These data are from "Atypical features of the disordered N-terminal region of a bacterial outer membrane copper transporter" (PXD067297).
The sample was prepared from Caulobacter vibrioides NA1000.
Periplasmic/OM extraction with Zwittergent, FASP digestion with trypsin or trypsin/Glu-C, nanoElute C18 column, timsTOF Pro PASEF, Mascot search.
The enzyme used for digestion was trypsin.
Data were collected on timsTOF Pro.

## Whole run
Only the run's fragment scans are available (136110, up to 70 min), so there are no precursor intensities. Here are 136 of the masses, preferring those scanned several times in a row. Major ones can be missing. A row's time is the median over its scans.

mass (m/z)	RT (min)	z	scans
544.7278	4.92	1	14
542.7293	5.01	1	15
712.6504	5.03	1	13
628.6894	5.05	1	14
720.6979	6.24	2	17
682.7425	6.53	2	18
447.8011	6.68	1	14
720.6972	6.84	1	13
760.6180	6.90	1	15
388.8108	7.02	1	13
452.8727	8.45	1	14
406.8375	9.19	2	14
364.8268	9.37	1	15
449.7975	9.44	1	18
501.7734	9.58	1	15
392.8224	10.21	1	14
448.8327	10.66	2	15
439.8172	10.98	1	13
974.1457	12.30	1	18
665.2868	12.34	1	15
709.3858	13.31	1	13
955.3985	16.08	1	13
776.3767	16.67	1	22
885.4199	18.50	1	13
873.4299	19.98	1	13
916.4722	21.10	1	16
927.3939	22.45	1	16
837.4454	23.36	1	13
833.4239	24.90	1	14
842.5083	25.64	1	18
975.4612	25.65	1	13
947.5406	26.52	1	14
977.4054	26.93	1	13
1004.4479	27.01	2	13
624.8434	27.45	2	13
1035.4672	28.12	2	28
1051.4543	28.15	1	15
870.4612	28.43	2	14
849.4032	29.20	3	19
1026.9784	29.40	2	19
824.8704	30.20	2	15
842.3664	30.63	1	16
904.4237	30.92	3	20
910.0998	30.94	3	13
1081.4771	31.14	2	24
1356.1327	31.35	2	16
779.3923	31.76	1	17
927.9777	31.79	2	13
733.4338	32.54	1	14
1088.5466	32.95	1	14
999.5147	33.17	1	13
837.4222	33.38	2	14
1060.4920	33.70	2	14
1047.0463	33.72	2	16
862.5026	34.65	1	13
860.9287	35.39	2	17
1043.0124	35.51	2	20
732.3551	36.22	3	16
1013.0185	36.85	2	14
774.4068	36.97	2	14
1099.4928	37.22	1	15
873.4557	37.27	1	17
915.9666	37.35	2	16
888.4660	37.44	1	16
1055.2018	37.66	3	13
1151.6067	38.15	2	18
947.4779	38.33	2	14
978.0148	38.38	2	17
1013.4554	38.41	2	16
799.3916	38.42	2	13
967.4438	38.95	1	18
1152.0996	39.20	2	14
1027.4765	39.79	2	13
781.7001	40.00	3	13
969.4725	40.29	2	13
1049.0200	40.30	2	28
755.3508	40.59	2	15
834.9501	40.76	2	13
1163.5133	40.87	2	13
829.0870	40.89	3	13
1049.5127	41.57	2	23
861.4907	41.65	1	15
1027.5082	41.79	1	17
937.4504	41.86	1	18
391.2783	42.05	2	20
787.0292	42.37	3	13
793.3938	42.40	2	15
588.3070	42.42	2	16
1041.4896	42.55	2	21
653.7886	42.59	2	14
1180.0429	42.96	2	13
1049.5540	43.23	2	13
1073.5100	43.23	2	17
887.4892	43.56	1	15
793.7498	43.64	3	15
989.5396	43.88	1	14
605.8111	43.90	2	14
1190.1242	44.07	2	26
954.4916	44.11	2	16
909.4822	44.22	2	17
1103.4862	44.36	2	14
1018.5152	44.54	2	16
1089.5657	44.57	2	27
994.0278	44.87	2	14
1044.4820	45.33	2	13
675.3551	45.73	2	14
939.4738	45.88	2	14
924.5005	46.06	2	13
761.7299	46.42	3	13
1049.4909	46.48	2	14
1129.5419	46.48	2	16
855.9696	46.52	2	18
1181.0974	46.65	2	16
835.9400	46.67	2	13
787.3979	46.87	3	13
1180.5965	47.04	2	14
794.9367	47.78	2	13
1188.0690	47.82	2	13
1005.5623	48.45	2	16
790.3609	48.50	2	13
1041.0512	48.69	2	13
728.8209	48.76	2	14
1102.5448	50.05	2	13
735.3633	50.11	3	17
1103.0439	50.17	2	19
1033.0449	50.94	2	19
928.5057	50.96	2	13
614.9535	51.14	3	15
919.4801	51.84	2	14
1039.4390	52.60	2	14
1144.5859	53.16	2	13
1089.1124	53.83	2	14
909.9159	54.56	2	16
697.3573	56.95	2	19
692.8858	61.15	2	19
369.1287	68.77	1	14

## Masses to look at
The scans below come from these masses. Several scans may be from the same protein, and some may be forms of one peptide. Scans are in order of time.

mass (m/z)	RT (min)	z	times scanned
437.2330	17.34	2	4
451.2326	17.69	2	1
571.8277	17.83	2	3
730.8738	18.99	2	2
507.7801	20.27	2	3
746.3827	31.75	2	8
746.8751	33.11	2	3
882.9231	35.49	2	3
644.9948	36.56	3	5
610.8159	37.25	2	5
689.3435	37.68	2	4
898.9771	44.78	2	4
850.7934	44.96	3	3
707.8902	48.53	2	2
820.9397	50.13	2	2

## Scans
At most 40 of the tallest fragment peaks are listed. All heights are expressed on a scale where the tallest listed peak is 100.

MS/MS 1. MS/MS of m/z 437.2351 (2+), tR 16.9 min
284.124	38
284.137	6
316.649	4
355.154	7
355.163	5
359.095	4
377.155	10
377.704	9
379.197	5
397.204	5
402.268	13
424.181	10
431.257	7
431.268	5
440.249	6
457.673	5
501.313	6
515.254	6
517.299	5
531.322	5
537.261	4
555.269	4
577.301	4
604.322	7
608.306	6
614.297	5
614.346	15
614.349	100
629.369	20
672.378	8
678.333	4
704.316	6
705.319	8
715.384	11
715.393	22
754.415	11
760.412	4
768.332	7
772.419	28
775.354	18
Likeliest peptide: TGTPDAIAK
Chance of being right: 0.99
Other possibilities: n/a
Fragment matches:
284.124	38	int(PDA)
284.137	6	n/a
316.649	4	n/a
355.154	7	n/a
355.163	5	n/a
359.095	4	n/a
377.155	10	n/a
377.704	9	y8-18(2+)
379.197	5	n/a
397.204	5	int(PDAI)
402.268	13	y4
424.181	10	n/a
431.257	7	n/a
431.268	5	n/a
440.249	6	n/a
457.673	5	n/a
501.313	6	n/a
515.254	6	n/a
517.299	5	y5
531.322	5	n/a
537.261	4	n/a
555.269	4	n/a
577.301	4	n/a
604.322	7	n/a
608.306	6	n/a
614.297	5	n/a
614.346	15	n/a
614.349	100	y6
629.369	20	n/a
672.378	8	n/a
678.333	4	n/a
704.316	6	n/a
705.319	8	n/a
715.384	11	n/a
715.393	22	y7
754.415	11	y8-18
760.412	4	n/a
768.332	7	n/a
772.419	28	y8
775.354	18	n/a

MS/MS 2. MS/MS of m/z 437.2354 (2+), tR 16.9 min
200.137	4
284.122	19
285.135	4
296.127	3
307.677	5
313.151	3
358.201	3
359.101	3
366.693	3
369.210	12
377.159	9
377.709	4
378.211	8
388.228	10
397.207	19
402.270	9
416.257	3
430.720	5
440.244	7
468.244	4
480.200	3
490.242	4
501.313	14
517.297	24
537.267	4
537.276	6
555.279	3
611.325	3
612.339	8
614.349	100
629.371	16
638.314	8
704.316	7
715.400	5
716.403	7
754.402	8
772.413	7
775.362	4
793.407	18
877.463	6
Same precursor as scan 1 and at about the same time. The peaks in common include scan 1's y4, y5, y6, y7 and y8.
Likeliest peptide: TGTPDAIAK
Chance of being right: 0.99
Other possibilities: n/a
Fragment matches:
200.137	4	y2-18
284.122	19	int(PDA)
285.135	4	n/a
296.127	3	n/a
307.677	5	y6(2+)
313.151	3	n/a
358.201	3	y7(2+)
359.101	3	n/a
366.693	3	n/a
369.210	12	n/a
377.159	9	n/a
377.709	4	y8-18(2+)
378.211	8	n/a
388.228	10	n/a
397.207	19	int(PDAI)
402.270	9	y4
416.257	3	n/a
430.720	5	n/a
440.244	7	n/a
468.244	4	int(PDAIA)
480.200	3	n/a
490.242	4	n/a
501.313	14	n/a
517.297	24	y5
537.267	4	n/a
537.276	6	n/a
555.279	3	n/a
611.325	3	n/a
612.339	8	n/a
614.349	100	y6
629.371	16	n/a
638.314	8	b7-18
704.316	7	n/a
715.400	5	y7
716.403	7	n/a
754.402	8	y8-18
772.413	7	y8
775.362	4	n/a
793.407	18	n/a
877.463	6	n/a

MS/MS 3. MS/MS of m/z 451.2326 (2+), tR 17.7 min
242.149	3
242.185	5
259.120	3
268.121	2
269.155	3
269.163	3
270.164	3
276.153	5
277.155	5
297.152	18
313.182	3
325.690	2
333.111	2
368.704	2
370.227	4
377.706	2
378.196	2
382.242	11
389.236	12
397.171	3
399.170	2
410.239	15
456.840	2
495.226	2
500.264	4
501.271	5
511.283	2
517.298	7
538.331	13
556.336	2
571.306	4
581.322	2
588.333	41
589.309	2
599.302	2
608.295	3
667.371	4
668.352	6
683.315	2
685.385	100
Likeliest peptide: DTPAQLKE
Chance of being right: 0.99
Other possibilities: n/a
Fragment matches:
242.149	3	int(QL)
242.185	5	int(LK)
259.120	3	n/a
268.121	2	n/a
269.155	3	n/a
269.163	3	n/a
270.164	3	n/a
276.153	5	y2
277.155	5	n/a
297.152	18	int(PAQ)
313.182	3	n/a
325.690	2	n/a
333.111	2	n/a
368.704	2	b7-18(2+)
370.227	4	n/a
377.706	2	b7(2+)
378.196	2	n/a
382.242	11	n/a
389.236	12	y3
397.171	3	n/a
399.170	2	n/a
410.239	15	int(PAQL)
456.840	2	n/a
495.226	2	b5-18
500.264	4	y4-17
501.271	5	n/a
511.283	2	n/a
517.298	7	y4
538.331	13	int(PAQLK)
556.336	2	n/a
571.306	4	y5-17
581.322	2	n/a
588.333	41	y5
589.309	2	n/a
599.302	2	n/a
608.295	3	b6-18
667.371	4	y6-18
668.352	6	y6-17
683.315	2	n/a
685.385	100	y6

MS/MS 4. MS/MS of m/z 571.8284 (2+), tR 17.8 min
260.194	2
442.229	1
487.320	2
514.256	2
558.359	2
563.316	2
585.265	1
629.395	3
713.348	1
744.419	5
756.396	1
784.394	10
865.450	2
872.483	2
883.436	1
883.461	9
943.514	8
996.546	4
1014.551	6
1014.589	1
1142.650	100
Likeliest peptide: KAAQDAAGAVIK
Chance of being right: 0.99
Other possibilities: n/a
Fragment matches:
260.194	2	y2
442.229	1	b10(2+)
487.320	2	y5
514.256	2	b5
558.359	2	y6
563.316	2	prec-17(2+)
585.265	1	n/a
629.395	3	y7
713.348	1	b8
744.419	5	y8
756.396	1	a9
784.394	10	b9
865.450	2	b10-18
872.483	2	y9
883.436	1	n/a
883.461	9	b10
943.514	8	y10
996.546	4	b11
1014.551	6	y11
1014.589	1	n/a
1142.650	100	prec

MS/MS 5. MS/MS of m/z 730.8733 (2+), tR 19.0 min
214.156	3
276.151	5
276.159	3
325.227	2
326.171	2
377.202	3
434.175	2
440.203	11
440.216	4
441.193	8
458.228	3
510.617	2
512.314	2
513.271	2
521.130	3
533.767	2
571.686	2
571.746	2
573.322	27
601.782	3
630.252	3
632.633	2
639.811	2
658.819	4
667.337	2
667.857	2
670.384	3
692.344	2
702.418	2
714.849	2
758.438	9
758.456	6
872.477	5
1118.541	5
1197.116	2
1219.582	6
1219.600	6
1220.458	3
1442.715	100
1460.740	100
Likeliest peptide: QLTDMNGKPVTEK
Chance of being right: 0.99
Other possibilities: n/a
Fragment matches:
214.156	3	a2
276.151	5	n/a
276.159	3	y2
325.227	2	n/a
326.171	2	b3-17
377.202	3	y3
434.175	2	n/a
440.203	11	n/a
440.216	4	b4-18
441.193	8	b4-17
458.228	3	b4
510.617	2	n/a
512.314	2	n/a
513.271	2	n/a
521.130	3	n/a
533.767	2	b10-18(2+)
571.686	2	n/a
571.746	2	n/a
573.322	27	y5
601.782	3	y11-17(2+)
630.252	3	n/a
632.633	2	n/a
639.811	2	n/a
658.819	4	n/a
667.337	2	n/a
667.857	2	n/a
670.384	3	n/a
692.344	2	n/a
702.418	2	n/a
714.849	2	n/a
758.438	9	y7
758.456	6	n/a
872.477	5	y8
1118.541	5	y10
1197.116	2	n/a
1219.582	6	n/a
1219.600	6	y11
1220.458	3	n/a
1442.715	100	n/a
1460.740	100	prec

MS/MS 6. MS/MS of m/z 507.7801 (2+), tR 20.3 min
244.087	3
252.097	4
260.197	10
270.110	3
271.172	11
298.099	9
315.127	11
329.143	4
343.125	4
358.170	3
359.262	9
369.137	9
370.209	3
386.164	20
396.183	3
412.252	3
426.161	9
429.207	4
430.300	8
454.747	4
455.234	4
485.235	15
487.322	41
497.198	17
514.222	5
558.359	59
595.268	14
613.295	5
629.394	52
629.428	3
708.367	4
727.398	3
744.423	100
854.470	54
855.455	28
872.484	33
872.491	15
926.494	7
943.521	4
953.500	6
Against scan 4, this peptide measures about 128.10 Da lighter. Recurring here: that scan's y2, y5, y6, y7, y8, y9 and y10. Moved by the same mass: scan 4's b5 to 386.16 (b4 here).
Likeliest peptide: AAQDAAGAVIK
Chance of being right: 0.99
Other possibilities: n/a
Fragment matches:
244.087	3	n/a
252.097	4	n/a
260.197	10	y2
270.110	3	n/a
271.172	11	y6-17(2+)
298.099	9	n/a
315.127	11	int(AQD)
329.143	4	n/a
343.125	4	n/a
358.170	3	a4
359.262	9	y3
369.137	9	b4-17
370.209	3	n/a
386.164	20	b4
396.183	3	n/a
412.252	3	n/a
426.161	9	n/a
429.207	4	n/a
430.300	8	y4
454.747	4	n/a
455.234	4	n/a
485.235	15	n/a
487.322	41	y5
497.198	17	n/a
514.222	5	n/a
558.359	59	y6
595.268	14	n/a
613.295	5	n/a
629.394	52	y7
629.428	3	n/a
708.367	4	n/a
727.398	3	y8-17
744.423	100	y8
854.470	54	y9-18
855.455	28	y9-17
872.484	33	y9
872.491	15	n/a
926.494	7	y10-17
943.521	4	y10
953.500	6	n/a

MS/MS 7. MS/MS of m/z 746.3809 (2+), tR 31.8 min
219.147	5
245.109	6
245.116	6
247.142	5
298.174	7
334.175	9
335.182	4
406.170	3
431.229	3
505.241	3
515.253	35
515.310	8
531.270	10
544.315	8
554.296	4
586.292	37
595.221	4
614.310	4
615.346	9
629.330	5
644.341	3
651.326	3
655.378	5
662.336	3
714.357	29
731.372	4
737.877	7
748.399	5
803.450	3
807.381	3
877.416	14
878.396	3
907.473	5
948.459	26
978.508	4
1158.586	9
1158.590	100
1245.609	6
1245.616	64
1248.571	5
Likeliest peptide: FVSPIAYQAPQDR
Chance of being right: 0.99
Other possibilities: n/a
Fragment matches:
219.147	5	a2
245.109	6	n/a
245.116	6	n/a
247.142	5	b2
298.174	7	int(SPI)
334.175	9	b3
335.182	4	n/a
406.170	3	n/a
431.229	3	b4
505.241	3	n/a
515.253	35	y4
515.310	8	n/a
531.270	10	y9(2+)
544.315	8	b5
554.296	4	n/a
586.292	37	y5
595.221	4	n/a
614.310	4	y11-18(2+)
615.346	9	b6
629.330	5	n/a
644.341	3	int(PIAYQA)
651.326	3	n/a
655.378	5	n/a
662.336	3	n/a
714.357	29	y6
731.372	4	n/a
737.877	7	prec-17(2+)
748.399	5	n/a
803.450	3	n/a
807.381	3	n/a
877.416	14	y7
878.396	3	n/a
907.473	5	n/a
948.459	26	y8
978.508	4	n/a
1158.586	9	n/a
1158.590	100	y10
1245.609	6	n/a
1245.616	64	y11
1248.571	5	n/a

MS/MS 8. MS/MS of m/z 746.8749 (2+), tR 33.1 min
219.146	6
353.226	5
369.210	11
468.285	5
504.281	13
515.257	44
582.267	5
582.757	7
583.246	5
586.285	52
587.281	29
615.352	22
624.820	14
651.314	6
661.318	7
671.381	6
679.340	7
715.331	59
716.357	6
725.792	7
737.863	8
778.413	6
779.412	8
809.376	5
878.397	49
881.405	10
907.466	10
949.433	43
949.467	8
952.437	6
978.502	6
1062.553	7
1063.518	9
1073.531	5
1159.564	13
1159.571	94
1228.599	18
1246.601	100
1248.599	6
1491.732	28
Against scan 7, this peptide measures about 0.99 Da heavier. The peaks in common include that scan's b6, y4 and y5. Shifted by that mass: scan 7's y6 to 715.33, y7 to 878.40, y8 to 949.43, y10 to 1159.57, y11 to 1246.60.
Likeliest peptide: FVSPIAYQ[+0.9840]APQDR
Chance of being right: 0.98
Other possibilities: n/a
Fragment matches:
219.146	6	a2
353.226	5	n/a
369.210	11	int(SPIA)
468.285	5	n/a
504.281	13	n/a
515.257	44	y4
582.267	5	n/a
582.757	7	n/a
583.246	5	n/a
586.285	52	y5
587.281	29	n/a
615.352	22	b6
624.820	14	n/a
651.314	6	n/a
661.318	7	n/a
671.381	6	n/a
679.340	7	n/a
715.331	59	y6
716.357	6	n/a
725.792	7	n/a
737.863	8	prec-18(2+)
778.413	6	b7
779.412	8	n/a
809.376	5	n/a
878.397	49	y7
881.405	10	n/a
907.466	10	b8
949.433	43	y8
949.467	8	n/a
952.437	6	n/a
978.502	6	b9
1062.553	7	n/a
1063.518	9	n/a
1073.531	5	n/a
1159.564	13	n/a
1159.571	94	y10
1228.599	18	y11-18
1246.601	100	y11
1248.599	6	n/a
1491.732	28	n/a

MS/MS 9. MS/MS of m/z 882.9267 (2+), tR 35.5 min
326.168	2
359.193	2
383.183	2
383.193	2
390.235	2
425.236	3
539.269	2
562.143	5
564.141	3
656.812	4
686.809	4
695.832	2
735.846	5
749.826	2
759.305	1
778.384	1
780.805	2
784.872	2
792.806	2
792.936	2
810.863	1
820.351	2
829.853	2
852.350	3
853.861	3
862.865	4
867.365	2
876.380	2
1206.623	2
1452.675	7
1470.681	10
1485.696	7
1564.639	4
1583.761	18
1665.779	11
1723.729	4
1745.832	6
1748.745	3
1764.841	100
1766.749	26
Likeliest peptide: VPLDGGGYTIDHSSAIY
Chance of being right: 0.85
Other possibilities: n/a
Fragment matches:
326.168	2	int(PLD)
359.193	2	int(SSAI)
383.183	2	n/a
383.193	2	int(PLDG)
390.235	2	n/a
425.236	3	b4
539.269	2	n/a
562.143	5	n/a
564.141	3	n/a
656.812	4	b13(2+)
686.809	4	n/a
695.832	2	n/a
735.846	5	b15(2+)
749.826	2	n/a
759.305	1	n/a
778.384	1	n/a
780.805	2	n/a
784.872	2	y15(2+)
792.806	2	n/a
792.936	2	n/a
810.863	1	n/a
820.351	2	n/a
829.853	2	n/a
852.350	3	n/a
853.861	3	n/a
862.865	4	n/a
867.365	2	n/a
876.380	2	n/a
1206.623	2	n/a
1452.675	7	b15-18
1470.681	10	b15
1485.696	7	n/a
1564.639	4	n/a
1583.761	18	b16
1665.779	11	y16
1723.729	4	n/a
1745.832	6	n/a
1748.745	3	n/a
1764.841	100	prec
1766.749	26	n/a

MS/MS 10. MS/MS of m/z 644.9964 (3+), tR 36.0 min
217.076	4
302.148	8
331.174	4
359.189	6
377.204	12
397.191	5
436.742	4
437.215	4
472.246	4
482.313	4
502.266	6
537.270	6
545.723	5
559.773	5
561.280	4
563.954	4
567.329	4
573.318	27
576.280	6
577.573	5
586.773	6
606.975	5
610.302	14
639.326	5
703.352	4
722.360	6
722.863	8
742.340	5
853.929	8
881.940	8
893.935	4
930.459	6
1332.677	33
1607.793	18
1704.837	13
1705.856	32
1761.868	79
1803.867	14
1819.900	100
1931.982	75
Against scan 5, this peptide measures about 472.24 Da heavier. Recurring here: that scan's y3 and y5. Shifted by that mass: scan 5's b4 to 930.46 (b9 here).
Likeliest peptide: IGGPFQ[+0.9840]LTDMNGKPVTEK
Chance of being right: 0.90
Other possibilities: n/a
Fragment matches:
217.076	4	n/a
302.148	8	int(GPF)
331.174	4	n/a
359.189	6	y3-18
377.204	12	y3
397.191	5	n/a
436.742	4	y8(2+)
437.215	4	n/a
472.246	4	n/a
482.313	4	n/a
502.266	6	y9(2+)
537.270	6	n/a
545.723	5	n/a
559.773	5	y10(2+)
561.280	4	n/a
563.954	4	n/a
567.329	4	n/a
573.318	27	y5
576.280	6	n/a
577.573	5	n/a
586.773	6	n/a
606.975	5	n/a
610.302	14	y11(2+)
639.326	5	prec-17(3+)
703.352	4	n/a
722.360	6	y13-18(2+)
722.863	8	y13-17(2+)
742.340	5	n/a
853.929	8	n/a
881.940	8	y16(2+)
893.935	4	b17(2+)
930.459	6	b9
1332.677	33	y12
1607.793	18	n/a
1704.837	13	n/a
1705.856	32	y15
1761.868	79	n/a
1803.867	14	n/a
1819.900	100	y17
1931.982	75	n/a

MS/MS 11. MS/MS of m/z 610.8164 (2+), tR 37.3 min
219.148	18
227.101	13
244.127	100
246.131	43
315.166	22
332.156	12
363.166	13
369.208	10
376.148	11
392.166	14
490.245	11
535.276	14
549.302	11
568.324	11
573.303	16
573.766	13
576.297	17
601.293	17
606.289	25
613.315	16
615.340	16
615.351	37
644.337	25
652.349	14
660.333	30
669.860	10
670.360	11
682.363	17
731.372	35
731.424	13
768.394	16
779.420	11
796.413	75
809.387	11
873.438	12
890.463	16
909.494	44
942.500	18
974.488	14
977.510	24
Against scan 7, this peptide measures about 271.13 Da lighter. Recurring here: that scan's b6. Shifted by that mass: scan 7's y4 to 244.13 (y2 here), y5 to 315.17 (y3 here), y7 to 606.29 (y5 here), y11 to 974.49 (y9 here).
Likeliest peptide: FVSPIAYQAPQ
Chance of being right: 0.70
Other possibilities: n/a
Fragment matches:
219.148	18	a2
227.101	13	y2-17
244.127	100	y2
246.131	43	n/a
315.166	22	y3
332.156	12	n/a
363.166	13	int(AYQ)
369.208	10	n/a
376.148	11	n/a
392.166	14	n/a
490.245	11	n/a
535.276	14	n/a
549.302	11	n/a
568.324	11	n/a
573.303	16	int(PIAYQ)
573.766	13	n/a
576.297	17	n/a
601.293	17	n/a
606.289	25	y5
613.315	16	n/a
615.340	16	n/a
615.351	37	b6
644.337	25	int(PIAYQA)
652.349	14	n/a
660.333	30	n/a
669.860	10	n/a
670.360	11	n/a
682.363	17	n/a
731.372	35	n/a
731.424	13	n/a
768.394	16	n/a
779.420	11	n/a
796.413	75	n/a
809.387	11	n/a
873.438	12	n/a
890.463	16	n/a
909.494	44	n/a
942.500	18	n/a
974.488	14	y9
977.510	24	b9

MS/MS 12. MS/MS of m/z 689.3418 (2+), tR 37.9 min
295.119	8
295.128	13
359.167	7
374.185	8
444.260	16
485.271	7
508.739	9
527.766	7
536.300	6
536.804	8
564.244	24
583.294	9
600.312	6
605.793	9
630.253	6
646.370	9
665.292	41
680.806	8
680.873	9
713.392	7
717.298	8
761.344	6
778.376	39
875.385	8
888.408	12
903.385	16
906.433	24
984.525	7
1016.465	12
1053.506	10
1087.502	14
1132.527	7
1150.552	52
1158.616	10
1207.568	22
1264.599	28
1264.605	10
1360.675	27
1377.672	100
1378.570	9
Likeliest peptide: IGGPFQLTDMNGK
Chance of being right: 0.99
Other possibilities: n/a
Fragment matches:
295.119	8	n/a
295.128	13	n/a
359.167	7	n/a
374.185	8	n/a
444.260	16	n/a
485.271	7	n/a
508.739	9	n/a
527.766	7	n/a
536.300	6	n/a
536.804	8	n/a
564.244	24	y5
583.294	9	b6-17
600.312	6	b6
605.793	9	n/a
630.253	6	n/a
646.370	9	n/a
665.292	41	y6
680.806	8	n/a
680.873	9	n/a
713.392	7	b7
717.298	8	n/a
761.344	6	y7-17
778.376	39	y7
875.385	8	n/a
888.408	12	n/a
903.385	16	n/a
906.433	24	y8
984.525	7	n/a
1016.465	12	n/a
1053.506	10	y9
1087.502	14	n/a
1132.527	7	n/a
1150.552	52	y10
1158.616	10	n/a
1207.568	22	y11
1264.599	28	y12
1264.605	10	n/a
1360.675	27	n/a
1377.672	100	prec
1378.570	9	n/a

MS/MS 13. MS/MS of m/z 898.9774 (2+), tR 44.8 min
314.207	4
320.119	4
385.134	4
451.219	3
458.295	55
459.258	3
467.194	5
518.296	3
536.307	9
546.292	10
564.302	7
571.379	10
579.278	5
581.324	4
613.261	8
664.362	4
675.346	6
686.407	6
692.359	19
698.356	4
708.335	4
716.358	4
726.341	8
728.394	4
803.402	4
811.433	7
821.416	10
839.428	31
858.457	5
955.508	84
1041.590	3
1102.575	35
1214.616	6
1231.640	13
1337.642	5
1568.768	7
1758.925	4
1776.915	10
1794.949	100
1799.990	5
Likeliest peptide: DADKLNVVLITVDPER
Chance of being right: 0.60
Other possibilities: VAEPFAVFARYSRGAR - 0.10
The fragments do not clearly separate these candidates.
Fragment matches for the first candidate:
314.207	4	n/a
320.119	4	n/a
385.134	4	n/a
451.219	3	n/a
458.295	55	n/a
459.258	3	n/a
467.194	5	n/a
518.296	3	n/a
536.307	9	n/a
546.292	10	n/a
564.302	7	n/a
571.379	10	n/a
579.278	5	n/a
581.324	4	n/a
613.261	8	n/a
664.362	4	n/a
675.346	6	n/a
686.407	6	n/a
692.359	19	n/a
698.356	4	y6-18
708.335	4	n/a
716.358	4	y6
726.341	8	n/a
728.394	4	n/a
803.402	4	n/a
811.433	7	y7-18
821.416	10	n/a
839.428	31	n/a
858.457	5	n/a
955.508	84	n/a
1041.590	3	y9
1102.575	35	n/a
1214.616	6	n/a
1231.640	13	n/a
1337.642	5	n/a
1568.768	7	n/a
1758.925	4	n/a
1776.915	10	n/a
1794.949	100	n/a
1799.990	5	n/a

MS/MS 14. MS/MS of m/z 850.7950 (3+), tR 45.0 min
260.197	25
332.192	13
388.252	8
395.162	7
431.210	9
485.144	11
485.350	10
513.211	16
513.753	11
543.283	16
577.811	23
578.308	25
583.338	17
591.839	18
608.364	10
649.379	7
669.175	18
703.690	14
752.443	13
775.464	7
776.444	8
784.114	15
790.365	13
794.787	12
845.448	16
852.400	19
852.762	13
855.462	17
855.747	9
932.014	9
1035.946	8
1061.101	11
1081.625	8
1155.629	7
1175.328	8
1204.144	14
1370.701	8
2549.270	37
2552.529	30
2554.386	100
Likeliest peptide: DADKLNVVLITVDPERDTPAQLK
Chance of being right: 0.90
Other possibilities: n/a
Fragment matches:
260.197	25	y2
332.192	13	n/a
388.252	8	y3
395.162	7	n/a
431.210	9	n/a
485.144	11	n/a
485.350	10	n/a
513.211	16	n/a
513.753	11	n/a
543.283	16	b5
577.811	23	y10(2+)
578.308	25	y10(2+) isotope
583.338	17	n/a
591.839	18	b11(2+)
608.364	10	n/a
649.379	7	n/a
669.175	18	n/a
703.690	14	n/a
752.443	13	n/a
775.464	7	n/a
776.444	8	n/a
784.114	15	n/a
790.365	13	n/a
794.787	12	n/a
845.448	16	n/a
852.400	19	n/a
852.762	13	n/a
855.462	17	b8
855.747	9	n/a
932.014	9	n/a
1035.946	8	n/a
1061.101	11	y19(2+)
1081.625	8	b10
1155.629	7	n/a
1175.328	8	n/a
1204.144	14	n/a
1370.701	8	n/a
2549.270	37	n/a
2552.529	30	n/a
2554.386	100	n/a

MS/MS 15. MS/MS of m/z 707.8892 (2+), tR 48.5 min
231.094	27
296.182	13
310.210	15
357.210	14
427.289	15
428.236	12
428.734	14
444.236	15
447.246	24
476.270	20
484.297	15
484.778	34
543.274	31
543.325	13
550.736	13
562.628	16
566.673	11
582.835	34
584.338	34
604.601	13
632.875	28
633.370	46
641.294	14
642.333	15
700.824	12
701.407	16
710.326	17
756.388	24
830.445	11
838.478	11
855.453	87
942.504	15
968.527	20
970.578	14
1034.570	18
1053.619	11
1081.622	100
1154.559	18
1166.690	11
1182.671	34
Compared with scan 14, the neutral mass is about 1135.60 Da lighter. The peaks in common include scan 14's b5, b8 and b10.
Likeliest peptide: DADKLNVVLITVD
Chance of being right: 0.99
Other possibilities: n/a
Fragment matches:
231.094	27	n/a
296.182	13	n/a
310.210	15	n/a
357.210	14	int(DKL)
427.289	15	int(VLIT)
428.236	12	b8(2+)
428.734	14	n/a
444.236	15	n/a
447.246	24	y4
476.270	20	b9-17(2+)
484.297	15	n/a
484.778	34	b9(2+)
543.274	31	b5
543.325	13	n/a
550.736	13	n/a
562.628	16	n/a
566.673	11	n/a
582.835	34	b11-18(2+)
584.338	34	n/a
604.601	13	n/a
632.875	28	n/a
633.370	46	n/a
641.294	14	n/a
642.333	15	n/a
700.824	12	n/a
701.407	16	n/a
710.326	17	n/a
756.388	24	b7
830.445	11	n/a
838.478	11	n/a
855.453	87	b8
942.504	15	n/a
968.527	20	b9
970.578	14	n/a
1034.570	18	n/a
1053.619	11	n/a
1081.622	100	b10
1154.559	18	n/a
1166.690	11	n/a
1182.671	34	b11

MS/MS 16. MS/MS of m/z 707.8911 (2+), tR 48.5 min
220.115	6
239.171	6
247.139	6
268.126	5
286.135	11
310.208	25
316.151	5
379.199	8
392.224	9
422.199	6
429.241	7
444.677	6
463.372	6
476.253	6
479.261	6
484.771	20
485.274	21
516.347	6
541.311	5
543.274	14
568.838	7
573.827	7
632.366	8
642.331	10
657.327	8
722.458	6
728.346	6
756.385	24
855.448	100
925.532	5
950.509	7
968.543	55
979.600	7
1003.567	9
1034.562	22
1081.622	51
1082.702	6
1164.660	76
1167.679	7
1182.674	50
The same precursor as scan 15 and at about the same time. Recurring here: that scan's b5, b7, b8, b9, b9(2+), b10 and b11.
Likeliest peptide: DADKLNVVLITVD
Chance of being right: 0.99
Other possibilities: n/a
Fragment matches:
220.115	6	n/a
239.171	6	n/a
247.139	6	n/a
268.126	5	n/a
286.135	11	n/a
310.208	25	n/a
316.151	5	y3-18
379.199	8	n/a
392.224	9	n/a
422.199	6	n/a
429.241	7	y4-18
444.677	6	n/a
463.372	6	n/a
476.253	6	b9-17(2+)
479.261	6	n/a
484.771	20	b9(2+)
485.274	21	b9(2+) isotope
516.347	6	n/a
541.311	5	b10(2+)
543.274	14	b5
568.838	7	n/a
573.827	7	n/a
632.366	8	b12-18(2+)
642.331	10	n/a
657.327	8	b6
722.458	6	n/a
728.346	6	n/a
756.385	24	b7
855.448	100	b8
925.532	5	n/a
950.509	7	b9-18
968.543	55	b9
979.600	7	n/a
1003.567	9	n/a
1034.562	22	n/a
1081.622	51	b10
1082.702	6	n/a
1164.660	76	b11-18
1167.679	7	n/a
1182.674	50	b11

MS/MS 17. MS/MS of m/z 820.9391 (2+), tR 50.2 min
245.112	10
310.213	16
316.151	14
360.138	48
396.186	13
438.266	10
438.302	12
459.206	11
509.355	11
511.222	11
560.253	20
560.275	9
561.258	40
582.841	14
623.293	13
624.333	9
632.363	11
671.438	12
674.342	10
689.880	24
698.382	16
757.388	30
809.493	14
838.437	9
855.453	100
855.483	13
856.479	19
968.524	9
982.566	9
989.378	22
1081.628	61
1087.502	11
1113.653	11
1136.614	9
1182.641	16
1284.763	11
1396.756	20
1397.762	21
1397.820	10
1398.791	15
Likeliest peptide: DADKLNVVLITVDPE
Chance of being right: 0.90
Other possibilities: n/a
Fragment matches:
245.112	10	y2
310.213	16	n/a
316.151	14	int(TVD)
360.138	48	y3
396.186	13	n/a
438.266	10	n/a
438.302	12	n/a
459.206	11	y4
509.355	11	n/a
511.222	11	n/a
560.253	20	y5
560.275	9	n/a
561.258	40	n/a
582.841	14	n/a
623.293	13	n/a
624.333	9	n/a
632.363	11	b12-18(2+)
671.438	12	n/a
674.342	10	n/a
689.880	24	b13-18(2+)
698.382	16	n/a
757.388	30	n/a
809.493	14	n/a
838.437	9	n/a
855.453	100	b8
855.483	13	n/a
856.479	19	n/a
968.524	9	n/a
982.566	9	n/a
989.378	22	n/a
1081.628	61	b10
1087.502	11	n/a
1113.653	11	n/a
1136.614	9	n/a
1182.641	16	n/a
1284.763	11	n/a
1396.756	20	b13
1397.762	21	b13 isotope
1397.820	10	n/a
1398.791	15	n/a

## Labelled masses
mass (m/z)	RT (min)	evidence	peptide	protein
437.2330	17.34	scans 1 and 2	TGTPDAIAK	SCO1/SenC family protein (A0A0H3CC20)
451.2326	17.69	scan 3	DTPAQLKE	SCO1/SenC family protein (A0A0H3CC20)
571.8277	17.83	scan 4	KAAQDAAGAVIK	SCO1/SenC family protein (A0A0H3CC20)
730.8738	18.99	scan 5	QLTDMNGKPVTEK	SCO1/SenC family protein (A0A0H3CC20)
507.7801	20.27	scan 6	AAQDAAGAVIK	SCO1/SenC family protein (A0A0H3CC20)
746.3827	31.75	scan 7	FVSPIAYQAPQDR	SCO1/SenC family protein (A0A0H3CC20)
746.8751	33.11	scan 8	FVSPIAYQ[+0.9840]APQDR	SCO1/SenC family protein (A0A0H3CC20)
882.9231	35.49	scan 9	VPLDGGGYTIDHSSAIY	SCO1/SenC family protein (A0A0H3CC20)
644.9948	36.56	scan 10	IGGPFQ[+0.9840]LTDMNGKPVTEK	SCO1/SenC family protein (A0A0H3CC20)
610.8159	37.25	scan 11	FVSPIAYQAPQ (uncertain)	SCO1/SenC family protein (A0A0H3CC20), if the peptide is right
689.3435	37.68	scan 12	IGGPFQLTDMNGK	SCO1/SenC family protein (A0A0H3CC20)
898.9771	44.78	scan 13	DADKLNVVLITVDPER (uncertain)	SCO1/SenC family protein (A0A0H3CC20), if the peptide is right
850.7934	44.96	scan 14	DADKLNVVLITVDPERDTPAQLK	SCO1/SenC family protein (A0A0H3CC20)
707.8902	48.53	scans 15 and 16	DADKLNVVLITVD	SCO1/SenC family protein (A0A0H3CC20)
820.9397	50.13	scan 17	DADKLNVVLITVDPE	SCO1/SenC family protein (A0A0H3CC20)

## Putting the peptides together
- Scans 1, 2, 3, 4, 5, 6, 7, 8, 9, 10, 12, 14, 15, 16 and 17: 12 peptides of SCO1/SenC family protein (CCNA_03618, A0A0H3CC20). These scans cover residues 22-51, 88-111, 124-132, 144-160 and 168-180 of its 190 residues. Scans 11 and 13 may belong here too.